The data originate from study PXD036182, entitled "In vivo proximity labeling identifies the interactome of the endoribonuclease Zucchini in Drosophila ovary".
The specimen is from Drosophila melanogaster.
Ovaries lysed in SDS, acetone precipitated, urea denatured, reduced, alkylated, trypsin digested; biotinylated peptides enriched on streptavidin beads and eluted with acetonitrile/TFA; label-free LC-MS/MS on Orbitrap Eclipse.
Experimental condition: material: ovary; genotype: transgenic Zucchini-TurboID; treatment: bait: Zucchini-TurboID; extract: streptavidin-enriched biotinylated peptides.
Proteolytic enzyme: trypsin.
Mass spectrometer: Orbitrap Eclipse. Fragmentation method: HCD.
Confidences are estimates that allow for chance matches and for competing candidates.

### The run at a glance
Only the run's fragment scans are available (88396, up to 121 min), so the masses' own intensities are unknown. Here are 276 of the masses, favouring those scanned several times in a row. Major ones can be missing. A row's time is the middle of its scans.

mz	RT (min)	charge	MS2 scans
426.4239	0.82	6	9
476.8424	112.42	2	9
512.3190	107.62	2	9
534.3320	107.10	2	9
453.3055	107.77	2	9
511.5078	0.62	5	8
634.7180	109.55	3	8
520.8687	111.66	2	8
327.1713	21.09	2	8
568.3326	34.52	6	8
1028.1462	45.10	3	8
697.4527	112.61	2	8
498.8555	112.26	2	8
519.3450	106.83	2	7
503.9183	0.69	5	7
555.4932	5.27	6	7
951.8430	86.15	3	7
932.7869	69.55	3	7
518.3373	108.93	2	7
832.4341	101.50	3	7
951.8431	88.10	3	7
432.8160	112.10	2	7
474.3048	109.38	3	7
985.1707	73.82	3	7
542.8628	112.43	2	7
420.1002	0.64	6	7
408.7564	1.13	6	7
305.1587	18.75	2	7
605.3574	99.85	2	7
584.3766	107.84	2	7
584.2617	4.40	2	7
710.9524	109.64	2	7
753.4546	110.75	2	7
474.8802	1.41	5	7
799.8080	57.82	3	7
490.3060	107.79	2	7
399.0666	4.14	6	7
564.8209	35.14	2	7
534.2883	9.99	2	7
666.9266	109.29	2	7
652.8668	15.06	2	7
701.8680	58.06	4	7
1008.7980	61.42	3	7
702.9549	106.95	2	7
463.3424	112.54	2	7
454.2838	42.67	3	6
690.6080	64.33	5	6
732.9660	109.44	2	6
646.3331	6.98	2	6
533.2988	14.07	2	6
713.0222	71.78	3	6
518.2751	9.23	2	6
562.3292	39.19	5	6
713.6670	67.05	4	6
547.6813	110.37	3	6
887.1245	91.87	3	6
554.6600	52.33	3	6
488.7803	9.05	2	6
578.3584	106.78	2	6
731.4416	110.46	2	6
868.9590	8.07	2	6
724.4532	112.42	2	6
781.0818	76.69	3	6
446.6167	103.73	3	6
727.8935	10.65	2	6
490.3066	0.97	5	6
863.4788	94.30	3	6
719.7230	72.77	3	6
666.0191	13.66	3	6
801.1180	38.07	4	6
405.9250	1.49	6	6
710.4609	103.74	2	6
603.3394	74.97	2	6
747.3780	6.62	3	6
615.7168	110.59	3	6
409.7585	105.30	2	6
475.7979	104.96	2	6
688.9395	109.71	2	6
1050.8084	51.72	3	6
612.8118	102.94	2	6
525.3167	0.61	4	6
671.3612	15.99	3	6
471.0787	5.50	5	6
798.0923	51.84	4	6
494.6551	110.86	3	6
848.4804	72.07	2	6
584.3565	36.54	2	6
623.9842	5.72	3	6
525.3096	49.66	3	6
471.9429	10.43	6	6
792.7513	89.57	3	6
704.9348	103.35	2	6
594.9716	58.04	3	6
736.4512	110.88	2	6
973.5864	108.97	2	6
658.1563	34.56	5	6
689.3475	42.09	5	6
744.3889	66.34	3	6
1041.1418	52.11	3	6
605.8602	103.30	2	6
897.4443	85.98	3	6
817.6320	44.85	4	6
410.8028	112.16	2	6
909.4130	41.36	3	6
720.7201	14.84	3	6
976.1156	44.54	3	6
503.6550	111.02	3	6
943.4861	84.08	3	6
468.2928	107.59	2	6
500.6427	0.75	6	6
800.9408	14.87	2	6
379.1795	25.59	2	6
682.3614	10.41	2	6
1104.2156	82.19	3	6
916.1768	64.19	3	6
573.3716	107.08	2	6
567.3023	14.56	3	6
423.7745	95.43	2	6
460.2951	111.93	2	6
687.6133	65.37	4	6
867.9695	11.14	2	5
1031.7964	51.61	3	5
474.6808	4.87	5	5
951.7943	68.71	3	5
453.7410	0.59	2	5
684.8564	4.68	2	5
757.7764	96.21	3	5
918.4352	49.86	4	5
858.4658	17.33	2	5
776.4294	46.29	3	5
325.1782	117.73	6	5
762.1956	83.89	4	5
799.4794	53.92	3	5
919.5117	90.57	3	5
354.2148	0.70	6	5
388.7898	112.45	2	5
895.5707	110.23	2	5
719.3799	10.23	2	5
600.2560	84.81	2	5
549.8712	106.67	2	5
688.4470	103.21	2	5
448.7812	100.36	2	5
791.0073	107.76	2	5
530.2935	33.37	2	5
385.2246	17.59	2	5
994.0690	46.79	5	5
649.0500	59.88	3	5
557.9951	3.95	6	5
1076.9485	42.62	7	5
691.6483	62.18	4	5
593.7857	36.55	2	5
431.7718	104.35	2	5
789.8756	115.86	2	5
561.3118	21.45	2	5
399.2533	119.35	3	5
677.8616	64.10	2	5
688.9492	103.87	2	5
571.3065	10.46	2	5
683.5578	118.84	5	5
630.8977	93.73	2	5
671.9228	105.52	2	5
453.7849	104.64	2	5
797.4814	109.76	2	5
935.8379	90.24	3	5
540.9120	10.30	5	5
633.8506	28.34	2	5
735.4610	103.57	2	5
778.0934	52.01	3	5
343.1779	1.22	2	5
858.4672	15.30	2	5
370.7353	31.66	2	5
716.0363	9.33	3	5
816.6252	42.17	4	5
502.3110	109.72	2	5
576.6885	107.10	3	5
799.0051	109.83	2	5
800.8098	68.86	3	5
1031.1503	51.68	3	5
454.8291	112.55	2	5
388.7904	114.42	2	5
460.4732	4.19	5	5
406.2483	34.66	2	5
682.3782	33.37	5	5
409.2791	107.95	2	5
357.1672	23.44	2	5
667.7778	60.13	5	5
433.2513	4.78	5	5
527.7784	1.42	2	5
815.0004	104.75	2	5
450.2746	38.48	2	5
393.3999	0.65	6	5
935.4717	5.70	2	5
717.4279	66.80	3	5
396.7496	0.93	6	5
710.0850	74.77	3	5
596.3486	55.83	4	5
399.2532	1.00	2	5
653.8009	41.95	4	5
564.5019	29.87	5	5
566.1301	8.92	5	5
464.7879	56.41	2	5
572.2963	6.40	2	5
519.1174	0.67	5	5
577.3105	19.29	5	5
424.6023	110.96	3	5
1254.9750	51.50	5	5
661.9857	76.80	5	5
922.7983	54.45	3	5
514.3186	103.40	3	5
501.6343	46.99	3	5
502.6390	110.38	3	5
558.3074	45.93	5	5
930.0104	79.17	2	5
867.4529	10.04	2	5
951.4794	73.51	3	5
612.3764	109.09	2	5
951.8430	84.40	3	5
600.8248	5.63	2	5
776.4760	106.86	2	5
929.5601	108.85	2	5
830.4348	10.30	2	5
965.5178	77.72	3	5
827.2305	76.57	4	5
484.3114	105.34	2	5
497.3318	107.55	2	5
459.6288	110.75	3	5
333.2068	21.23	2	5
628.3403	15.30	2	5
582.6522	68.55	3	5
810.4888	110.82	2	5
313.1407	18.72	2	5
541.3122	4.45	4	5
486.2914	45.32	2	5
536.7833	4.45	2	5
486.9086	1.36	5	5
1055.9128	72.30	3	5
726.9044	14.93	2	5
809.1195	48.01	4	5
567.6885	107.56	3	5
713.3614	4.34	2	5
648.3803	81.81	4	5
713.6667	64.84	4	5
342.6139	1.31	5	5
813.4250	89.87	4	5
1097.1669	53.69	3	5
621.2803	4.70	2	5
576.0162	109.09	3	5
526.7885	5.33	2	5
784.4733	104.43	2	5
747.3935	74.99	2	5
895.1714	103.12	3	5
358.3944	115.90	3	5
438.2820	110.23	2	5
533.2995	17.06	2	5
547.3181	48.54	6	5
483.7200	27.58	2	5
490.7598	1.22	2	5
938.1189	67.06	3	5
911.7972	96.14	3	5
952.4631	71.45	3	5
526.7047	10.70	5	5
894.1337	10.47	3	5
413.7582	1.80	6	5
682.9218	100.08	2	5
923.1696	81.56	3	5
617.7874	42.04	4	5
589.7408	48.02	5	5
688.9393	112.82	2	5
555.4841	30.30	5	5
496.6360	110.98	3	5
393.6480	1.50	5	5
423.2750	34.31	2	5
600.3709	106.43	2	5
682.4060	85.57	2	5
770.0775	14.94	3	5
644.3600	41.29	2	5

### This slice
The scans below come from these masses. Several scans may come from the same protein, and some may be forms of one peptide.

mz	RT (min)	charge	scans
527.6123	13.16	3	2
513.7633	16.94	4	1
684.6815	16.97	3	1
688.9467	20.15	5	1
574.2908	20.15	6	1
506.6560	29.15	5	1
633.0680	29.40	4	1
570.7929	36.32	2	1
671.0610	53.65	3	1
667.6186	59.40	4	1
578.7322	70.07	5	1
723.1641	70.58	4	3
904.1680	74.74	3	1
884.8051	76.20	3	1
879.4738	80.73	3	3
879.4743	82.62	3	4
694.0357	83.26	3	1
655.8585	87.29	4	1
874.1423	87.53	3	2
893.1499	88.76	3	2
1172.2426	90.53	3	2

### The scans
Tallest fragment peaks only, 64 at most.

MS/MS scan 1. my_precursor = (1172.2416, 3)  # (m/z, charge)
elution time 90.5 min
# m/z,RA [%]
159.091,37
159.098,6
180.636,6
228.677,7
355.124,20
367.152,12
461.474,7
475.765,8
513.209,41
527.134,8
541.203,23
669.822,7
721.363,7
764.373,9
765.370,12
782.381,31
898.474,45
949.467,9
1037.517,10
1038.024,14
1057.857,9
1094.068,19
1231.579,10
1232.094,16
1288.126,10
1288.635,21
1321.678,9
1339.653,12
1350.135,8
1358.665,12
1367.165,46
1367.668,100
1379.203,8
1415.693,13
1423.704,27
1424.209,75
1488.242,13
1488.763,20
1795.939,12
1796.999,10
Assignment: (pyro)-QENWKLGTLC(cam)DLYDTLSITQSVIFC(cam)NTRR
How sure: 90%
Ions assigned:
ion	m/z
y_15	1795.939
y_15 2+	898.474
y_17 2+ +YD	1037.517
y_18 2+ +L	1094.068
y_20 2+ +C(cam)D	1231.579
y_21 2+ +L	1288.126
y_23 2+ +GT	1367.165
y_24 2+ +L	1423.704
b_3 +(pyro)-QEN	355.124
b_4 +W	541.203
b_6 +KL	782.381
y_7-NH3	949.467
y_23-NH3 2+	1358.665
b_6-H2O	764.373
a_4	513.209
immonium W	159.091
y_17 2+ isotope	1038.024
y_21 2+ isotope	1288.635
y_23 2+ isotope	1367.668
y_24 2+ isotope	1424.209

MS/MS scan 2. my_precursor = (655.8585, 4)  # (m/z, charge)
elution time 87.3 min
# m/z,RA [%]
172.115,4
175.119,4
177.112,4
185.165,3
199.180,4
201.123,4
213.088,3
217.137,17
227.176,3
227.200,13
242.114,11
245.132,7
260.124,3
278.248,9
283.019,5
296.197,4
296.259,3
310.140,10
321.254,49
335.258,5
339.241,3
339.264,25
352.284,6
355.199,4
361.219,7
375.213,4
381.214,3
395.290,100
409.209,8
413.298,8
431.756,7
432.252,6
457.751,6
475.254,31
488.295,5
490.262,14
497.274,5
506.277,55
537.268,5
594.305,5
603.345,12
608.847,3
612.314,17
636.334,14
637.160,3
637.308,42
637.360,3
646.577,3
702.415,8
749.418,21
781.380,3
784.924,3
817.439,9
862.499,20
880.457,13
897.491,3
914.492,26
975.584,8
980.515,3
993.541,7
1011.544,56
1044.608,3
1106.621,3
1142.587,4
Assignment: MLPPDVQVILLSATMPPDVLEVSR
How sure: 99%
Ions assigned:
ion	m/z
y_1 +R	175.119
y_3 +VS	361.219
y_4 +E	490.262
y_5 +L	603.345
y_6 +V	702.415
y_7 +D	817.439
y_8 +P	914.492
y_8 2+	457.751
y_9 +P	1011.544
y_9 2+	506.277
y_10 +M	1142.587
b_2 +ML	245.132
b_8	880.457
b_9 +I	993.541
b_10 +L	1106.621
y_9-H2O 2+	497.274
a_2	217.137
internal-SAT-H2O	242.114
internal-SAT	260.124
internal-PPD	310.140
internal-PPDV	409.209
internal-PPDVQ	537.268
internal-PPDVQV	636.334

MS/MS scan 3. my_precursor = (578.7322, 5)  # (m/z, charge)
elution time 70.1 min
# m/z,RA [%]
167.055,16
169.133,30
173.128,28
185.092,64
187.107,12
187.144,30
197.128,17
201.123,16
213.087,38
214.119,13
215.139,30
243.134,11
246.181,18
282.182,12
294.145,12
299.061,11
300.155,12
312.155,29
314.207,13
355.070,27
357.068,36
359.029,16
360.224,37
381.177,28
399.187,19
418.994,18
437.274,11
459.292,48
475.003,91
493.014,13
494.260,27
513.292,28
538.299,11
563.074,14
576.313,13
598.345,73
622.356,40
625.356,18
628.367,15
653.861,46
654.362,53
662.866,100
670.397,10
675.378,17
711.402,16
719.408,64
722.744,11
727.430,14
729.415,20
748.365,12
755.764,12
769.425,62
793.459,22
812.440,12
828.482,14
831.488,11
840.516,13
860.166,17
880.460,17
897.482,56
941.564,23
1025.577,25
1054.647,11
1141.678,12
Assignment: DPVSILVKKEELTLEGIKQFYVNVK
How sure: 99%
Ions assigned:
ion	m/z
y_2 +VK	246.181
y_3 +N	360.224
y_4 +V	459.292
y_5 +Y	622.356
y_6 +F	769.425
y_7 +Q	897.482
y_8 +K	1025.577
y_8 2+	513.292
y_10 2+ +GI	598.345
y_11 2+ +E	662.866
y_12 2+ +L	719.408
y_18 3+	722.744
y_19 3+ +V	755.764
y_20 3+ +L	793.459
y_22 3+ +SI	860.166
b_2 +DP	213.087
b_3 +V	312.155
b_4 +S	399.187
b_6 +IL	625.356
y_7-NH3	880.460
y_11-H2O 2+	653.861
b_3-H2O	294.145
b_4-H2O	381.177
b_5-H2O	494.260
a_2	185.092
internal-PV-CO	169.133
internal-SI-CO	173.128
internal-VS	187.107
internal-LT-CO	187.144
internal-PV	197.128
internal-SI	201.123
internal-VN	214.119
internal-LT	215.139
internal-EL	243.134
internal-LEG	300.155
internal-SIL	314.207
y_11-H2O 2+ isotope	654.362

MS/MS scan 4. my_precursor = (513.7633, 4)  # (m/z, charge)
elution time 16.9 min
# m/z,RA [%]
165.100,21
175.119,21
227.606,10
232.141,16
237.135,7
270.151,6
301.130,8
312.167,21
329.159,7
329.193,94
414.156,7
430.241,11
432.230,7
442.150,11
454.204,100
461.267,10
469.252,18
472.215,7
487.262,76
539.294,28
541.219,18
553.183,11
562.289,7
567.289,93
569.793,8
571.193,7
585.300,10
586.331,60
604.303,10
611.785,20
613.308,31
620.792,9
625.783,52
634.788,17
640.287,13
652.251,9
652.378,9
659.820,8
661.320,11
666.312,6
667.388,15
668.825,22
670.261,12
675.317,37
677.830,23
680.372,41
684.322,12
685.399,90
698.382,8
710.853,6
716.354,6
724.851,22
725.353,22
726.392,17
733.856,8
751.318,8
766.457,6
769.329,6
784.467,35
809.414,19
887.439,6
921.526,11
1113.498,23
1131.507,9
Assignment: EDARILESGC(cam)HVVVGTPGR
How sure: 99%
Ions assigned:
ion	m/z
y_1 +R	175.119
y_2 +G	232.141
y_3 +P	329.193
y_3 2+	165.100
y_4 +T	430.241
y_5 +G	487.262
y_6 +V	586.331
y_7 +V	685.399
y_8 +V	784.467
y_9 +H	921.526
y_9 2+	461.267
y_11 2+ +GC(cam)	569.793
y_12 2+ +S	613.308
y_13 2+ +E	677.830
b_4	472.215
b_5 +I	585.300
b_6 +L	698.382
b_10	1131.507
b_11 2+ +H	634.788
b_12 2+ +V	684.322
b_13 2+ +V	733.856
y_3-NH3	312.167
y_5-H2O	469.252
y_7-H2O	667.388
y_8-H2O	766.457
y_12-H2O 2+	604.303
y_13-H2O 2+	668.825
b_4-H2O	454.204
b_4-H2O 2+	227.606
b_5-H2O	567.289
b_6-H2O	680.372
b_7-H2O	809.414
b_10-H2O	1113.498
b_11-H2O 2+	625.783
b_12-H2O 2+	675.317
b_13-H2O 2+	724.851
internal-HV	237.135
internal-SGC(cam)H	442.150
b_13-H2O 2+ isotope	725.353

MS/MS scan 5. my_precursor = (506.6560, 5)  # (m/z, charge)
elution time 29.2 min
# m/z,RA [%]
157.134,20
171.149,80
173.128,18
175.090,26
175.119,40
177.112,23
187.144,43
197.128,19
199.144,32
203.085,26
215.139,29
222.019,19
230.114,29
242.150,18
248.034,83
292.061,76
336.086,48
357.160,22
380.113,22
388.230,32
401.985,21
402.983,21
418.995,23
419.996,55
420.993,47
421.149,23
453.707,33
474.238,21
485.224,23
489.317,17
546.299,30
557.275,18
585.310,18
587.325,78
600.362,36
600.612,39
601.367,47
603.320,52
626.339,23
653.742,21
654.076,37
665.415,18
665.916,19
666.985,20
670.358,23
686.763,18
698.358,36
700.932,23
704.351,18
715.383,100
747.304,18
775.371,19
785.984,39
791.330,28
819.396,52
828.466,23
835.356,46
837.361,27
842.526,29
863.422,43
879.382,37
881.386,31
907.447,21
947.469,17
Assignment: VVMALGEYMKVHSHAC(cam)IGGTNVR
How sure: 90%
Ions assigned:
ion	m/z
y_1 +R	175.119
y_3 +NV	388.230
y_5 +GT	546.299
y_6 +G	603.320
y_9 +AC(cam)I	947.469
y_9 2+	474.238
y_13 2+	704.351
b_2 +VV	199.144
b_8	863.422
y_6-H2O	585.310
a_2	171.149

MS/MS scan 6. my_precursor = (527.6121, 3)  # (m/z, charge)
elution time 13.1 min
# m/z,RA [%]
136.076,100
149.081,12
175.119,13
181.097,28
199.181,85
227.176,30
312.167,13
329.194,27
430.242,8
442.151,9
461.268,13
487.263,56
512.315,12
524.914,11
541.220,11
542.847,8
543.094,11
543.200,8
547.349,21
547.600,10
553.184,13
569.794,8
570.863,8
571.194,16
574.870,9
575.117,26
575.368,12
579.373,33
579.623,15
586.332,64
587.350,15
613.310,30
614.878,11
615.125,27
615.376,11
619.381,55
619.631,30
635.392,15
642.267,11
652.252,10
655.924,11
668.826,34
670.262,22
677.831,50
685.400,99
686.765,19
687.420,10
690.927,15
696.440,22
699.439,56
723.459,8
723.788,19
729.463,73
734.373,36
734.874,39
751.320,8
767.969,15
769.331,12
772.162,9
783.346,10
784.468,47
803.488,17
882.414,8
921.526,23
Relative to scan 4, this peptide measures about 471.21 Da lighter. Recurring here: scan 4's y_6, y_7, y_8, y_9, y_9 2+, y_11 2+, y_12 2+ and y_13 2+. Shifted by that mass: that scan's b_6 to 227.176 (b_2 here).
Assignment: ILESGC(cam)HVVVGTPGR
How sure: 99%
Ions assigned:
ion	m/z
y_1 +R	175.119
y_3 +PG	329.194
y_4 +T	430.242
y_5 +G	487.263
y_6 +V	586.332
y_7 +V	685.400
y_8 +V	784.468
y_9 +H	921.526
y_9 2+	461.268
y_11 2+ +GC(cam)	569.794
y_12 2+ +S	613.310
y_13 2+ +E	677.831
y_14 2+ +L	734.373
b_2 +IL	227.176
y_3-NH3	312.167
y_13-H2O 2+	668.826
a_2	199.181
internal-SGC(cam)H	442.151
y_14 2+ isotope	734.874

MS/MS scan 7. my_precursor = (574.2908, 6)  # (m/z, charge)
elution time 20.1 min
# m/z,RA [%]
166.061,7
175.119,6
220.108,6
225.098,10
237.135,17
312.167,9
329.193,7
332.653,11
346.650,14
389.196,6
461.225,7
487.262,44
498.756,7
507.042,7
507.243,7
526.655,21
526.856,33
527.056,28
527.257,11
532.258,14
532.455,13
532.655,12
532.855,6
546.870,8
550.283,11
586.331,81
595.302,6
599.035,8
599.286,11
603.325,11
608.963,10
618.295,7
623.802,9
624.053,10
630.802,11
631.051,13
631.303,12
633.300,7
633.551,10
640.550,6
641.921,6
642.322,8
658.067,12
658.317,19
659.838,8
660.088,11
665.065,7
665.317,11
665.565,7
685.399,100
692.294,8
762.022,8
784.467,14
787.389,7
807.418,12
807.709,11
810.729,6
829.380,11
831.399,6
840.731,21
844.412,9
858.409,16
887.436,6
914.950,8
Compared with scan 4, the neutral mass is about 1388.68 Da heavier. Shared peaks include scan 4's y_1, y_3, y_5, y_6, y_7 and y_8.
Assignment: VHSHAC(cam)IGGTNVREDARILESGC(cam)HVVVGTPGR
How sure: 90%
Ions assigned:
ion	m/z
y_1 +R	175.119
y_3 +PG	329.193
y_5 +GT	487.262
y_6 +V	586.331
y_7 +V	685.399
y_8 +V	784.467
y_17 3+	603.325
b_2 +VH	237.135
b_4 +SH	461.225
b_5 +A	532.258
b_6 +C(cam)	692.294
b_6 2+	346.650
b_22 3+	787.389
b_23 3+ +C(cam)	840.731
y_3-NH3	312.167
internal-HS	225.098

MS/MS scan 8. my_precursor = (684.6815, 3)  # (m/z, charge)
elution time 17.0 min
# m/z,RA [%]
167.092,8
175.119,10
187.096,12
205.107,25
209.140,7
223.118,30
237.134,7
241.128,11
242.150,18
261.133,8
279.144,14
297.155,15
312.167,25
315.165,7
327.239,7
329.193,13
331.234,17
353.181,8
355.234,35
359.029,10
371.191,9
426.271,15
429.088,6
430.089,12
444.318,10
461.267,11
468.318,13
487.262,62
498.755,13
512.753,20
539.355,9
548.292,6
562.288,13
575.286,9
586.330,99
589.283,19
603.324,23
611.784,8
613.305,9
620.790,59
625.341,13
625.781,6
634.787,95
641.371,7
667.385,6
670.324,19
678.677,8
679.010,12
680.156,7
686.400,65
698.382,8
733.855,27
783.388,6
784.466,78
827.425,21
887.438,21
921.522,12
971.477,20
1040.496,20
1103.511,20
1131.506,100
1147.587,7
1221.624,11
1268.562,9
Same neutral mass as scan 4, in a different charge state and at about the same time. Shared peaks include that scan's y_1, y_3, y_5, y_6, y_8, y_9, y_9 2+ and y_12 2+.
Assignment: EDARILESGC(cam)HVVVGTPGR
How sure: 99%
Ions assigned:
ion	m/z
y_1 +R	175.119
y_3 +PG	329.193
y_5 +GT	487.262
y_6 +V	586.330
y_8 +VV	784.466
y_9 +H	921.522
y_9 2+	461.267
y_12 2+ +SGC(cam)	613.305
y_17 3+	603.324
b_6	698.382
b_7 +E	827.425
b_9 +SG	971.477
b_10 +C(cam)	1131.506
b_11 +H	1268.562
b_11 2+	634.787
b_13 2+ +VV	733.855
b_14 2+ +V	783.388
y_3-NH3	312.167
y_7-H2O	667.385
b_11-H2O 2+	625.781
a_10	1103.511
p-H2O 3+	678.677
p-NH3 3+	679.010
internal-HV-CO	209.140
internal-HV	237.134
internal-VVVG	355.234

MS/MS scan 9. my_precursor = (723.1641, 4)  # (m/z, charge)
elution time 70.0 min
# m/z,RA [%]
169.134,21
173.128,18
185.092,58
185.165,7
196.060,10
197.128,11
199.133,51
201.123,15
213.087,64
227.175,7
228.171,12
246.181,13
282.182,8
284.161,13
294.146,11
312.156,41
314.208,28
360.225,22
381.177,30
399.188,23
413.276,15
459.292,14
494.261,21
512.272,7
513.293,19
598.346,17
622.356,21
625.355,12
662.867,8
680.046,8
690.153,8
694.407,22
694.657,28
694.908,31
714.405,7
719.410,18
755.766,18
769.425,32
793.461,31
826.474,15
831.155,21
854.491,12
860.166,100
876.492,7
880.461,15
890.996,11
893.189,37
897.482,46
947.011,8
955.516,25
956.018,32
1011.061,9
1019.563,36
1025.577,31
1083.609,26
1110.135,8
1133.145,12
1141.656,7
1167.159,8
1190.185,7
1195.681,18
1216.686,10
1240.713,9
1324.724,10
Same neutral mass as scan 3, in a different charge state and at about the same time. Recurring here: that scan's y_8, y_8 2+, y_10 2+, y_11 2+, y_12 2+, y_19 3+, y_20 3+ and y_22 3+.
Assignment: DPVSILVKKEELTLEGIKQFYVNVK
How sure: 99%
Ions assigned:
ion	m/z
y_2 +VK	246.181
y_3 +N	360.225
y_4 +V	459.292
y_5 +Y	622.356
y_6 +F	769.425
y_7 +Q	897.482
y_8 +K	1025.577
y_8 2+	513.293
y_10 +GI	1195.681
y_10 2+	598.346
y_11 +E	1324.724
y_11 2+	662.867
y_12 2+ +L	719.410
y_14 2+ +LT	826.474
y_15 2+ +E	890.996
y_16 2+ +E	955.516
y_17 2+ +K	1019.563
y_17 3+	680.046
y_18 2+ +K	1083.609
y_19 2+ +V	1133.145
y_19 3+	755.766
y_20 3+ +L	793.461
y_21 3+ +I	831.155
y_22 3+ +S	860.166
y_23 3+ +V	893.189
y_24 4+ +P	694.407
b_2 +DP	213.087
b_3 +V	312.156
b_4 +S	399.188
b_5 +I	512.272
b_6 +L	625.355
b_16 2+	876.492
y_2-H2O	228.171
y_7-NH3	880.461
y_16-NH3 2+	947.011
b_3-H2O	294.146
b_4-H2O	381.177
b_5-H2O	494.261
a_2	185.092
a_3	284.161
internal-PV-CO	169.134
internal-SI-CO	173.128
internal-PV	197.128
internal-SI	201.123
internal-IL	227.175
internal-SIL	314.208
internal-VSIL	413.276
y_24 4+ isotope	694.657
y_24 4+ 2nd isotope	694.908
y_16 2+ isotope	956.018

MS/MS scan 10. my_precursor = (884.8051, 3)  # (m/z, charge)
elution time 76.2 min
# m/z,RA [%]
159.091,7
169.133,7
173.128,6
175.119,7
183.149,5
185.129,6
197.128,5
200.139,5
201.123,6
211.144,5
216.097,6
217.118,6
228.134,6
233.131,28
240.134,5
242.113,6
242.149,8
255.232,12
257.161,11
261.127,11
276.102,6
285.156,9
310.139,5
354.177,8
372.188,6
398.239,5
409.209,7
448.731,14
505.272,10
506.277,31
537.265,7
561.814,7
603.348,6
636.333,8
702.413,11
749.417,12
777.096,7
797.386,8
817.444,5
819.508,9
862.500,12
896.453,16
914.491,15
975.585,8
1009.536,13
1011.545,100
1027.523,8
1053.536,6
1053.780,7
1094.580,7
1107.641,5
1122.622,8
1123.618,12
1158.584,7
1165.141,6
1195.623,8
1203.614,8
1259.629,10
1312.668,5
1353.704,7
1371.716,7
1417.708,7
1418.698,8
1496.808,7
Compared with scan 2, this peptide measures about 31.99 Da heavier. The peaks in common include that scan's y_1, y_5, y_6, y_7, y_8, y_9 and y_9 2+.
Assignment: M(ox)LPPDVQVILLSATM(ox)PPDVLEVSR
How sure: 99%
Ions assigned:
ion	m/z
y_1 +R	175.119
y_5	603.348
y_6 +V	702.413
y_7 +D	817.444
y_8 +P	914.491
y_9 +P	1011.545
y_9 2+	506.277
y_10 +M(ox)	1158.584
y_11 +T	1259.629
y_13 +SA	1417.708
b_2 +M(ox)L	261.127
b_7	797.386
b_8 +V	896.453
b_9 +I	1009.536
b_10 +L	1122.622
y_10-CH4SO	1094.580
y_11-CH4SO	1195.623
y_12-H2O	1312.668
y_13-CH4SO	1353.704
b_2-CH4SO	197.128
a_2	233.131
internal-LS-CO	173.128
internal-LP-CO	183.149
internal-VQ-CO	200.139
internal-LS	201.123
internal-LP	211.144
internal-VQ	228.134
internal-PPD	310.139
internal-PPDV	409.209
internal-PPDVQ	537.265
internal-PPDVQV	636.333

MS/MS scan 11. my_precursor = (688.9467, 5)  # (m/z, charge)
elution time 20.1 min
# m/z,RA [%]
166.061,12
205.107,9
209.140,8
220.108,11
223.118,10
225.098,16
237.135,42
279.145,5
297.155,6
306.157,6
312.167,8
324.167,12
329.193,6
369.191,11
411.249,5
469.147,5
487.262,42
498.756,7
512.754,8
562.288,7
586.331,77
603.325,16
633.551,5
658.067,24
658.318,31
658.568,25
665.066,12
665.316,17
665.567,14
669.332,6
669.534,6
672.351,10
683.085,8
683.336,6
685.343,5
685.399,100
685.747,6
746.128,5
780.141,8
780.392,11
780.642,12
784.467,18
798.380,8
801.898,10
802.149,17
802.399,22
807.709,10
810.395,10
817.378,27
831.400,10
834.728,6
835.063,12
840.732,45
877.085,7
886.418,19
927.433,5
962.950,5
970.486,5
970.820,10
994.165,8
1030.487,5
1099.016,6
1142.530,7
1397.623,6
The same neutral mass as scan 7, in a different charge state and at about the same time. Recurring here: that scan's b_2, b_23 3+, y_3, y_5, y_6, y_7, y_8 and y_17 3+.
Assignment: VHSHAC(cam)IGGTNVREDARILESGC(cam)HVVVGTPGR
How sure: 90%
Ions assigned:
ion	m/z
y_3 +PGR	329.193
y_5 +GT	487.262
y_6 +V	586.331
y_7 +V	685.399
y_8 +V	784.467
y_17 3+	603.325
y_27 3+	970.486
y_28 3+ +A	994.165
b_2 +VH	237.135
b_3 +S	324.167
b_15 2+	817.378
b_23 3+	840.732
b_24 3+ +H	886.418
y_3-NH3	312.167
b_3-H2O	306.157
a_2	209.140
p-H2O 5+	685.343
internal-HS	225.098
y_27 3+ isotope	970.820

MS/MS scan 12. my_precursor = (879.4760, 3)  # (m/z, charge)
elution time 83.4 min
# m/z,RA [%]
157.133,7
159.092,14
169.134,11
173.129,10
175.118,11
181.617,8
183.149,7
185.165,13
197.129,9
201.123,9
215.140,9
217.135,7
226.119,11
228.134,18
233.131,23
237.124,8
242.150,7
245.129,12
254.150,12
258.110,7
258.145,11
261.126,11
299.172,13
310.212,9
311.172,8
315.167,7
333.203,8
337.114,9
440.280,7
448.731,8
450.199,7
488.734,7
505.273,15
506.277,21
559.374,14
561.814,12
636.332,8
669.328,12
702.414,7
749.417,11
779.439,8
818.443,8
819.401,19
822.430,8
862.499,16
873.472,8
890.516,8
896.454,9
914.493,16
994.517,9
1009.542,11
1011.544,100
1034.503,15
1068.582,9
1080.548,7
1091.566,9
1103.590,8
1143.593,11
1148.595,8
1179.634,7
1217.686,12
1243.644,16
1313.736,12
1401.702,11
Compared with scan 10, this peptide measures about 15.99 Da lighter. The peaks in common include scan 10's b_2, b_8, b_9, y_1, y_6, y_8, y_9 and y_9 2+. Shifted by that mass: that scan's y_11 to 1243.644, y_13 to 1401.702.
Assignment: M(ox)LPPDVQVILLSATMPPDVLEVSR
How sure: 90%
Ions assigned:
ion	m/z
y_1 +R	175.118
y_6	702.414
y_8 +PD	914.493
y_9 +P	1011.544
y_9 2+	506.277
y_11 +TM	1243.644
y_13 +SA	1401.702
b_2 +M(ox)L	261.126
b_6	669.328
b_8 +QV	896.454
b_9 +I	1009.542
y_4-NH3 2+	237.124
y_9-NH3	994.517
y_22-H2O 2+	1179.634
b_2-CH4SO	197.129
b_11-H2O	1217.686
a_2	233.131
p-H2O 3+	873.472
internal-PPDVQV	636.332

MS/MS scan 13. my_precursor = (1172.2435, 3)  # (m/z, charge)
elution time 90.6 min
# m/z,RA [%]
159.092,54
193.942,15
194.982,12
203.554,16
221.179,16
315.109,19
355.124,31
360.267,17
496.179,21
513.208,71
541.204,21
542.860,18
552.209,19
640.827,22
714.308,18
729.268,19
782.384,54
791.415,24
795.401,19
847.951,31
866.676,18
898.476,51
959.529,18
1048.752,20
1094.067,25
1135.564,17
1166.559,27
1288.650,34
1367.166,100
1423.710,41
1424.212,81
Same precursor as scan 1 and at about the same time. Recurring here: scan 1's b_3, b_4, b_6, y_15 2+, y_18 2+, y_23 2+ and y_24 2+.
Assignment: (pyro)-QENWKLGTLC(cam)DLYDTLSITQSVIFC(cam)NTRR
How sure: 90%
Ions assigned:
ion	m/z
y_10 2+	640.827
y_13 2+ +SIT	791.415
y_14 2+ +L	847.951
y_15 2+ +T	898.476
y_18 2+ +LYD	1094.067
y_23 2+	1367.166
y_24 2+ +L	1423.710
b_3 +(pyro)-QEN	355.124
b_4 +W	541.204
b_6 +KL	782.384
y_9-NH3	1135.564
a_4	513.208
p-NH3 3+	1166.559
internal-C(cam)DLY	552.209
immonium W	159.092
y_24 2+ isotope	1424.212

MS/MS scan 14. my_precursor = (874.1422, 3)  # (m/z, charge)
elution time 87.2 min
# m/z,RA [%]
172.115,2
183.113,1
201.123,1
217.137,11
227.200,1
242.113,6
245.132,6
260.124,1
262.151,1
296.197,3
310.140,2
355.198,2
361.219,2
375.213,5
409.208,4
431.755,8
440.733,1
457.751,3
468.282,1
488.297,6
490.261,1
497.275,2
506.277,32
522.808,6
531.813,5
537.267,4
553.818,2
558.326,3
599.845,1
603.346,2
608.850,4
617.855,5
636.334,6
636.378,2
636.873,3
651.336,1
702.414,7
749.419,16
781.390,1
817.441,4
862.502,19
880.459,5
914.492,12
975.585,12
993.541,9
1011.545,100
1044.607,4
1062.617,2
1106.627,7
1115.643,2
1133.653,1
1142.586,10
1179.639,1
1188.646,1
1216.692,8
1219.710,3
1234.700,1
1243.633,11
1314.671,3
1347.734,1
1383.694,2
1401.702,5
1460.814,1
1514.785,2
Same neutral mass as scan 2, in a different charge state and at about the same time. The peaks in common include that scan's y_5, y_6, y_7, y_8, y_8 2+, y_9, y_9 2+ and y_10.
Assignment: MLPPDVQVILLSATMPPDVLEVSR
How sure: 99%
Ions assigned:
ion	m/z
y_2 +SR	262.151
y_3 +V	361.219
y_4 +E	490.261
y_5 +L	603.346
y_6 +V	702.414
y_7 +D	817.441
y_8 +P	914.492
y_8 2+	457.751
y_9 +P	1011.545
y_9 2+	506.277
y_10 +M	1142.586
y_11 +T	1243.633
y_12 +A	1314.671
y_13 +S	1401.702
y_14 +L	1514.785
y_22 2+	1188.646
b_2 +ML	245.132
b_7	781.390
b_8 +V	880.459
b_9 +I	993.541
b_10 +L	1106.627
b_11 +L	1219.710
y_9-H2O 2+	497.275
y_13-H2O	1383.694
y_22-H2O 2+	1179.639
b_14-H2O	1460.814
a_2	217.137
internal-LS-H2O	183.113
internal-LS	201.123
internal-SAT-H2O	242.113
internal-SAT	260.124
internal-PPD	310.140
internal-PPDV	409.208
internal-PPDVQ	537.267
internal-PPDVQV	636.334
internal-PPDVLE	651.336

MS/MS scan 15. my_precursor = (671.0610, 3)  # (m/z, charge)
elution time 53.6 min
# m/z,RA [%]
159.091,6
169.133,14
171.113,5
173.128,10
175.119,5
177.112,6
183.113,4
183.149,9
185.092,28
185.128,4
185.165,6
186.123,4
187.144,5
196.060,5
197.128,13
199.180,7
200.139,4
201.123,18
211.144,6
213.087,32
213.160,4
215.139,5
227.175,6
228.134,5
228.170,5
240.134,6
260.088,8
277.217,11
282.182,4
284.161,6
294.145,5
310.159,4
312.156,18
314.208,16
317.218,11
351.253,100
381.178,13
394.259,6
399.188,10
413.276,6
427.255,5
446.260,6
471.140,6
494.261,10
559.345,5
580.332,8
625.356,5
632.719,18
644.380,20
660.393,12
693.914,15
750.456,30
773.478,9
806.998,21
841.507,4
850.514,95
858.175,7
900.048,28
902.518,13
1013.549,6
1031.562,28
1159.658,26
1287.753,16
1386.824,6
Against scan 3, this peptide measures about 878.46 Da lighter. Recurring here: scan 3's b_2, b_3, b_4 and b_6.
Assignment: DPVSILVKKEELTLEGIK
How sure: 99%
Ions assigned:
ion	m/z
y_3 +GIK	317.218
y_4 +E	446.260
y_5 +L	559.345
y_6 +T	660.393
y_7 +L	773.478
y_8 +E	902.518
y_9 +E	1031.562
y_10 +K	1159.658
y_10 2+	580.332
y_11 +K	1287.753
y_11 2+	644.380
y_12 +V	1386.824
y_12 2+	693.914
y_13 2+ +L	750.456
y_14 2+ +I	806.998
y_15 2+ +S	850.514
y_16 2+ +V	900.048
y_17 3+ +P	632.719
b_2 +DP	213.087
b_3 +V	312.156
b_4 +S	399.188
b_6 +IL	625.356
y_9-H2O	1013.549
y_15-H2O 2+	841.507
b_3-H2O	294.145
b_4-H2O	381.178
b_5-H2O	494.261
a_2	185.092
a_3	284.161
internal-PV-CO	169.133
internal-GI	171.113
internal-SI-CO	173.128
internal-SI-H2O	183.113
internal-LV-CO	185.165
internal-LT-CO	187.144
internal-PV	197.128
internal-IL-CO	199.180
internal-SI	201.123
internal-LV	213.160
internal-LT	215.139
internal-IL	227.175
internal-VK	228.170
internal-SIL	314.208
internal-VSIL	413.276

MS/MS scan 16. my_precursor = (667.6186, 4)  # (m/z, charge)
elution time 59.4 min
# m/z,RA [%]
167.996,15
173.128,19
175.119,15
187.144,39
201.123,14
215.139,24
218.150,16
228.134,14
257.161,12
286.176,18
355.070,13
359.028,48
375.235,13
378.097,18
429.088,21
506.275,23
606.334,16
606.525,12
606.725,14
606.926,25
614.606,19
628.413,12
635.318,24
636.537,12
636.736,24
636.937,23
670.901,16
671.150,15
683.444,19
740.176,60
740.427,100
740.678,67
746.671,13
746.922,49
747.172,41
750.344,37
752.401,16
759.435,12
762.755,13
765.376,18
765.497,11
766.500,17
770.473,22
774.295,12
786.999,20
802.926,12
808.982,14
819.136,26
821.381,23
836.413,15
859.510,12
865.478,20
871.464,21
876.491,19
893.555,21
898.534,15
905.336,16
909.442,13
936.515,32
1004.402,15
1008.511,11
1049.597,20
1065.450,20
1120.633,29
Assignment: KVLRTQYIKLFVLDEADEMLSR
How sure: 90%
Ions assigned:
ion	m/z
y_1 +R	175.119
y_3 +LS	375.235
y_4 +M	506.275
y_5 +E	635.318
y_6 +D	750.344
y_7 +A	821.381
y_9 +DE	1065.450

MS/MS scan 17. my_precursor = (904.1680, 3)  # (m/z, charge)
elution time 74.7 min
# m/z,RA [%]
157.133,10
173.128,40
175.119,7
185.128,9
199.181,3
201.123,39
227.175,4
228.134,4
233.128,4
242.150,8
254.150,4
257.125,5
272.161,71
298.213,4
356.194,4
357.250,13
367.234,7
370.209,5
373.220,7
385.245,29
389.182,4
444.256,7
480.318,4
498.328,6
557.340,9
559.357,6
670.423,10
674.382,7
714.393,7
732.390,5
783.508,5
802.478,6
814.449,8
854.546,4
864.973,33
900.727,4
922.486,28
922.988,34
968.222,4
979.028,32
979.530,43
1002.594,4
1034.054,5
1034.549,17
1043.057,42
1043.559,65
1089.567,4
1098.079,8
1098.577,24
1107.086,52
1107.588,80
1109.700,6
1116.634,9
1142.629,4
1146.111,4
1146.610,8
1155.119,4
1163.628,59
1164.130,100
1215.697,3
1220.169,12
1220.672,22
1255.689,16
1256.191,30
Assignment: SIAILQQIDTSIREC(cam)QALILAPTR
How sure: 99%
Ions assigned:
ion	m/z
y_1 +R	175.119
y_3 +PT	373.220
y_4 +A	444.256
y_5 +L	557.340
y_6 +I	670.423
y_7 +L	783.508
y_8 +A	854.546
y_10 +C(cam)Q	1142.629
y_12 2+ +RE	714.393
y_14 2+ +SI	814.449
y_15 2+ +T	864.973
y_16 2+ +D	922.486
y_17 2+ +I	979.028
y_18 2+ +Q	1043.057
y_19 2+ +Q	1107.086
y_20 2+ +L	1163.628
y_21 2+ +I	1220.169
y_22 2+ +A	1255.689
b_2 +SI	201.123
b_3 +A	272.161
b_4 +I	385.245
b_5 +L	498.328
y_3-NH3	356.194
y_18-H2O 2+	1034.054
y_18-NH3 2+	1034.549
y_19-H2O 2+	1098.079
y_19-NH3 2+	1098.577
y_20-NH3 2+	1155.119
b_3-H2O	254.150
b_4-H2O	367.234
b_5-H2O	480.318
a_2	173.128
a_4	357.250
internal-IA-CO	157.133
internal-IA	185.128
internal-IL-CO	199.181
internal-IL	227.175
internal-LQ	242.150
internal-QQ	257.125
internal-IAI	298.213
internal-LQQ	370.209
y_16 2+ isotope	922.988
y_17 2+ isotope	979.530
y_18 2+ isotope	1043.559
y_19 2+ isotope	1107.588
y_20 2+ isotope	1164.130
y_21 2+ isotope	1220.672
y_22 2+ isotope	1256.191

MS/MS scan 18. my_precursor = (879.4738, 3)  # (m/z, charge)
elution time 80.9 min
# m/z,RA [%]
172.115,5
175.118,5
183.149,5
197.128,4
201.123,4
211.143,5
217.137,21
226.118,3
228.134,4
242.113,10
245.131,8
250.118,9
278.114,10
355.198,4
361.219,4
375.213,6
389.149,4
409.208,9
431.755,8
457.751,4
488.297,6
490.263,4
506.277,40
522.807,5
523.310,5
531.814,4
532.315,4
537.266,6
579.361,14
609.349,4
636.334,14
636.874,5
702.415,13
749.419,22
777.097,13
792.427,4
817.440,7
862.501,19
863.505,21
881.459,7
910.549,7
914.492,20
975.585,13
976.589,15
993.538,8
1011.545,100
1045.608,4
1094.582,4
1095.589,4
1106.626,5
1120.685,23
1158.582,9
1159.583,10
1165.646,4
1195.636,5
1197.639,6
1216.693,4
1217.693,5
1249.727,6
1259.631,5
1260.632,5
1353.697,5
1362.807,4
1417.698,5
Same precursor as scan 12, but 2 min earlier. A modification may sit on another residue here, which would move the fragments between the two sites. Shared peaks include that scan's y_1, y_6, y_8, y_9 and y_9 2+.
Assignment: MLPPDVQVILLSATM(ox)PPDVLEVSR
How sure: 99%
Ions assigned:
ion	m/z
y_1 +R	175.118
y_3 +VS	361.219
y_4 +E	490.263
y_6 +VL	702.415
y_7 +D	817.440
y_8 +P	914.492
y_8 2+	457.751
y_9 +P	1011.545
y_9 2+	506.277
y_10 +M(ox)	1158.582
y_11 +T	1259.631
y_13 +SA	1417.698
b_2 +ML	245.131
b_9	993.538
b_10 +L	1106.626
y_10-CH4SO	1094.582
y_11-CH4SO	1195.636
y_13-CH4SO	1353.697
a_2	217.137
internal-LP-CO	183.149
internal-LS	201.123
internal-LP	211.143
internal-VQ	228.134
internal-PPDV	409.208
internal-PPDVQ	537.266
internal-PPDVQV	636.334
y_10-CH4SO isotope	1095.589
y_10 isotope	1159.583
y_11 isotope	1260.632
Probable co-eluting peptide: NYSGNISISLQVLEPIAFIPVHVK (3+), giving b_2 278.114, y_5 579.361, y_8 910.549, y_10 1120.685, y_11 1249.727, y_12 1362.807

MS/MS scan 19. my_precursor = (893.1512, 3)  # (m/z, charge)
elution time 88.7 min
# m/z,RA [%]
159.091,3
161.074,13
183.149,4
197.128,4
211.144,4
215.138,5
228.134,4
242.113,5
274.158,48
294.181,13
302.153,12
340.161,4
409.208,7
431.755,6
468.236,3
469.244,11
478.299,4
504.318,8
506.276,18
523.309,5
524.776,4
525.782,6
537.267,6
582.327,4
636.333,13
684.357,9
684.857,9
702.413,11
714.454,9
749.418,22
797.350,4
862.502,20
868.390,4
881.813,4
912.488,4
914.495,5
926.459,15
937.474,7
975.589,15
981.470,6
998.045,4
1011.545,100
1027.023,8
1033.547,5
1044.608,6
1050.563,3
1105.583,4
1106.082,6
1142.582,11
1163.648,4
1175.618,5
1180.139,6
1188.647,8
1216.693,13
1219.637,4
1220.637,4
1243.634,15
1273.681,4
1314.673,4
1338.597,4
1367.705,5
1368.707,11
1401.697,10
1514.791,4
Assignment: (cam)-MLPPDVQVILLSATMPPDVLEVSR
How sure: 30%
Ions assigned:
ion	m/z
y_6	702.413
y_8 +PD	914.495
y_9 +P	1011.545
y_9 2+	506.276
y_10 +M	1142.582
y_11 +T	1243.634
y_12 +A	1314.673
y_13 +S	1401.697
y_14 +L	1514.791
y_22 2+	1188.647
b_2 +(cam)-ML	302.153
b_8	937.474
b_9 +I	1050.563
b_10 +L	1163.648
y_22-NH3 2+	1180.139
b_9-NH3	1033.547
a_1	161.074
a_2	274.158
internal-LP-CO	183.149
internal-LP	211.144
internal-VQ	228.134
internal-PPDV	409.208
internal-PPDVQ	537.267
internal-PPDVQV	636.333

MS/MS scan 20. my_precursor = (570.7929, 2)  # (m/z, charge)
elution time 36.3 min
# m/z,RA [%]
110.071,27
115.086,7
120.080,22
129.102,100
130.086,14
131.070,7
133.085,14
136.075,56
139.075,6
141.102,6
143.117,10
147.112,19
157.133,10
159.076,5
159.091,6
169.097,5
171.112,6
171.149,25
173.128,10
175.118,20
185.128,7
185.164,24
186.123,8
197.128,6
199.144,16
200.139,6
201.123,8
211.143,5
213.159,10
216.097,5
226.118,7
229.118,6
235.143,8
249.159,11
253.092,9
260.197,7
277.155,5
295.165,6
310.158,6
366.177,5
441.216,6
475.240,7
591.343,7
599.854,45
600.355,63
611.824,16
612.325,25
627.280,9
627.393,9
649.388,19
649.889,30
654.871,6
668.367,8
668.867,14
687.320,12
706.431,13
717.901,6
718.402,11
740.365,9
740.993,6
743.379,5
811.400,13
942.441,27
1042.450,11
Assignment: VVMALGEYMK
How sure: 99%
Ions assigned:
ion	m/z
y_1 +K	147.112
y_3 +YM	441.216
y_5 +GE	627.280
y_6 +L	740.365
y_7 +A	811.400
y_8 +M	942.441
b_2 +VV	199.144
y_1-H2O	129.102
y_1-NH3	130.086
a_2	171.149
immonium Y	136.075

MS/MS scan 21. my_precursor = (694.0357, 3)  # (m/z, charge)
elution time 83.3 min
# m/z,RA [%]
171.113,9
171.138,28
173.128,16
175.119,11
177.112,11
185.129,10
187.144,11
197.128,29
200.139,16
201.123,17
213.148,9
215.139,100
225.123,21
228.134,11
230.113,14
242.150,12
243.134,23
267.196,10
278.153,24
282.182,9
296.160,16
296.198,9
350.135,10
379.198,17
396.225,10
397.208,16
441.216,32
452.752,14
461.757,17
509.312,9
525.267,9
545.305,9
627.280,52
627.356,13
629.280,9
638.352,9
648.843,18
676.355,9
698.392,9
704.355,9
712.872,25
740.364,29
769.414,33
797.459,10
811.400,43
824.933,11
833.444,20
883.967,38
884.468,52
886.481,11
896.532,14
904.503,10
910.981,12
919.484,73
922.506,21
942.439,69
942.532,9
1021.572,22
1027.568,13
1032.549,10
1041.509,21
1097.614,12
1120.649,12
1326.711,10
Relative to scan 20, this peptide measures about 939.51 Da heavier. Shared peaks include scan 20's y_3, y_5, y_6, y_7 and y_8.
Assignment: ELATQIQRVVMALGEYMK
How sure: 99%
Ions assigned:
ion	m/z
y_2 +MK	278.153
y_3 +Y	441.216
y_5 +GE	627.280
y_6 +L	740.364
y_7 +A	811.400
y_8 +M	942.439
y_9 +V	1041.509
y_11 2+ +RV	648.843
y_12 2+ +Q	712.872
y_13 2+ +I	769.414
y_14 2+ +Q	833.444
y_15 2+ +T	883.967
y_16 2+ +A	919.484
b_2 +EL	243.134
y_12-NH3 2+	704.355
y_14-NH3 2+	824.933
b_2-H2O	225.123
b_3-H2O	296.160
b_4-H2O	397.208
b_5-H2O	525.267
b_6-H2O	638.352
b_8-H2O	922.506
b_8-H2O 2+	461.757
b_9-H2O	1021.572
b_10-H2O	1120.649
a_2	215.139
internal-LG	171.113
internal-LA	185.129
internal-TQ	230.113
internal-QI	242.150
internal-GEY	350.135
y_15 2+ isotope	884.468

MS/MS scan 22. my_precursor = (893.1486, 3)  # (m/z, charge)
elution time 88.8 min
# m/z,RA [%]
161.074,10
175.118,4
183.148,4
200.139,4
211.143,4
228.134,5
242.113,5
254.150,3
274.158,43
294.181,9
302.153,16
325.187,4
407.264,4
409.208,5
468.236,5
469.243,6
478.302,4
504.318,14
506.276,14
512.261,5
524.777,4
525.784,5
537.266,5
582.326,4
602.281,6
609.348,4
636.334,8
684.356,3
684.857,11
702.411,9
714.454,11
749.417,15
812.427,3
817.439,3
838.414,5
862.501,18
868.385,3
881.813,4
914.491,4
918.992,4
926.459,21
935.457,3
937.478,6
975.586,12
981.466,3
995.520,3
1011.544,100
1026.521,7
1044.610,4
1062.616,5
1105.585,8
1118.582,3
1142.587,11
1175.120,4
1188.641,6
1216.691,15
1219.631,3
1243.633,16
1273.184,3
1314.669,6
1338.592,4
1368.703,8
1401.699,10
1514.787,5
Relative to scan 2, this peptide measures about 57.02 Da heavier. The peaks in common include that scan's y_1, y_6, y_7, y_8, y_9, y_9 2+ and y_10. Moved by the same mass: scan 2's b_2 to 302.153, b_8 to 937.478.
Assignment: (cam)-MLPPDVQVILLSATMPPDVLEVSR
How sure: 65%
Alternatives: M(cam)LPPDVQVILLSATMPPDVLEVSR [5%]
These differ only in where the modification sits.
Ions assigned for the first candidate:
ion	m/z
y_1 +R	175.118
y_6	702.411
y_7 +D	817.439
y_8 +P	914.491
y_9 +P	1011.544
y_9 2+	506.276
y_10 +M	1142.587
y_11 +T	1243.633
y_12 +A	1314.669
y_13 +S	1401.699
y_14 +L	1514.787
y_22 2+	1188.641
b_2 +(cam)-ML	302.153
b_7	838.414
b_8 +V	937.478
a_1	161.074
a_2	274.158
internal-LP-CO	183.148
internal-VQ-CO	200.139
internal-LP	211.143
internal-VQ	228.134
internal-PPDV	409.208
internal-PPDVQ	537.266
internal-PPDVQV	636.334

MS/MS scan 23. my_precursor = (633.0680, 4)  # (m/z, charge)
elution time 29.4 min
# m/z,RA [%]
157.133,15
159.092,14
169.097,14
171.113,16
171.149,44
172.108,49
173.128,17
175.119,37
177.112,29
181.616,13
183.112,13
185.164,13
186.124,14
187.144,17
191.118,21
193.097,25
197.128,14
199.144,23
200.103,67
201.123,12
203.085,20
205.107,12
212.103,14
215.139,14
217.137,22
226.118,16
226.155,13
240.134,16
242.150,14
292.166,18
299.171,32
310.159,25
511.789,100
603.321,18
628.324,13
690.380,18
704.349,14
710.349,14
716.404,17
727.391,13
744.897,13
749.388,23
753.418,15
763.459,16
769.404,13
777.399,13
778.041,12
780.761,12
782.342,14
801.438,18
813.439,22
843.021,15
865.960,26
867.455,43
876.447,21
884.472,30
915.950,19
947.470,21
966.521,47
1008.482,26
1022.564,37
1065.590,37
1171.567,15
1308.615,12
The same neutral mass as scan 5, in a different charge state and at about the same time. Shared peaks include scan 5's b_2, y_1, y_6, y_9 and y_13 2+.
Assignment: VVMALGEYMKVHSHAC(cam)IGGTNVR
How sure: 99%
Ions assigned:
ion	m/z
y_1 +R	175.119
y_6	603.321
y_7 +I	716.404
y_9 +AC(cam)	947.470
y_11 +SH	1171.567
y_12 +H	1308.615
y_13 2+ +V	704.349
y_18 2+	1008.482
y_19 3+ +L	710.349
b_2 +VV	199.144
a_2	171.149

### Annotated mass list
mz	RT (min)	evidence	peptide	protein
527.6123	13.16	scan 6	ILESGC(cam)HVVVGTPGR	eIF4A
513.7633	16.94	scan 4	EDARILESGC(cam)HVVVGTPGR	eIF4A
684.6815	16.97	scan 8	EDARILESGC(cam)HVVVGTPGR	eIF4A
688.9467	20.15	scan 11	VHSHAC(cam)IGGTNVREDARILESGC(cam)HVVVGTPGR	eIF4A
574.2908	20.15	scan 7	VHSHAC(cam)IGGTNVREDARILESGC(cam)HVVVGTPGR	eIF4A
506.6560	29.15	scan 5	VVMALGEYMKVHSHAC(cam)IGGTNVR	eIF4A
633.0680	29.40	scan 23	VVMALGEYMKVHSHAC(cam)IGGTNVR	eIF4A
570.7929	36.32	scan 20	VVMALGEYMK	eIF4A
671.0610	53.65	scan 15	DPVSILVKKEELTLEGIK	eIF4A
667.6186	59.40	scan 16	KVLRTQYIKLFVLDEADEMLSR	eIF4A
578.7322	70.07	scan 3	DPVSILVKKEELTLEGIKQFYVNVK	eIF4A
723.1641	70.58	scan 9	DPVSILVKKEELTLEGIKQFYVNVK	eIF4A
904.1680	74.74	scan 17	SIAILQQIDTSIREC(cam)QALILAPTR	eIF4A
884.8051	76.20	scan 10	M(ox)LPPDVQVILLSATM(ox)PPDVLEVSR	eIF4A
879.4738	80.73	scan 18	MLPPDVQVILLSATM(ox)PPDVLEVSR	eIF4A
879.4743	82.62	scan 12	M(ox)LPPDVQVILLSATMPPDVLEVSR	eIF4A
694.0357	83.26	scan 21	ELATQIQRVVMALGEYMK	eIF4A
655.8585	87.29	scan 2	MLPPDVQVILLSATMPPDVLEVSR	eIF4A
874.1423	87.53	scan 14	MLPPDVQVILLSATMPPDVLEVSR	eIF4A
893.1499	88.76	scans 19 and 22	(cam)-MLPPDVQVILLSATMPPDVLEVSR (uncertain)	eIF4A, if the peptide is right
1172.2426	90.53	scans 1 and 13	(pyro)-QENWKLGTLC(cam)DLYDTLSITQSVIFC(cam)NTRR	eIF4A

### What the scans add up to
- Scans 1, 2, 3, 4, 5, 6, 7, 8, 9, 10, 11, 12, 13, 14, 15, 16, 17, 18, 20, 21 and 23: 12 peptides of Eukaryotic initiation factor 4A (eIF4A, Q02748). These scans cover residues 85-158, 166-187, 199-222 and 227-280 of its 403 residues. Scans 19 and 22 may belong here too.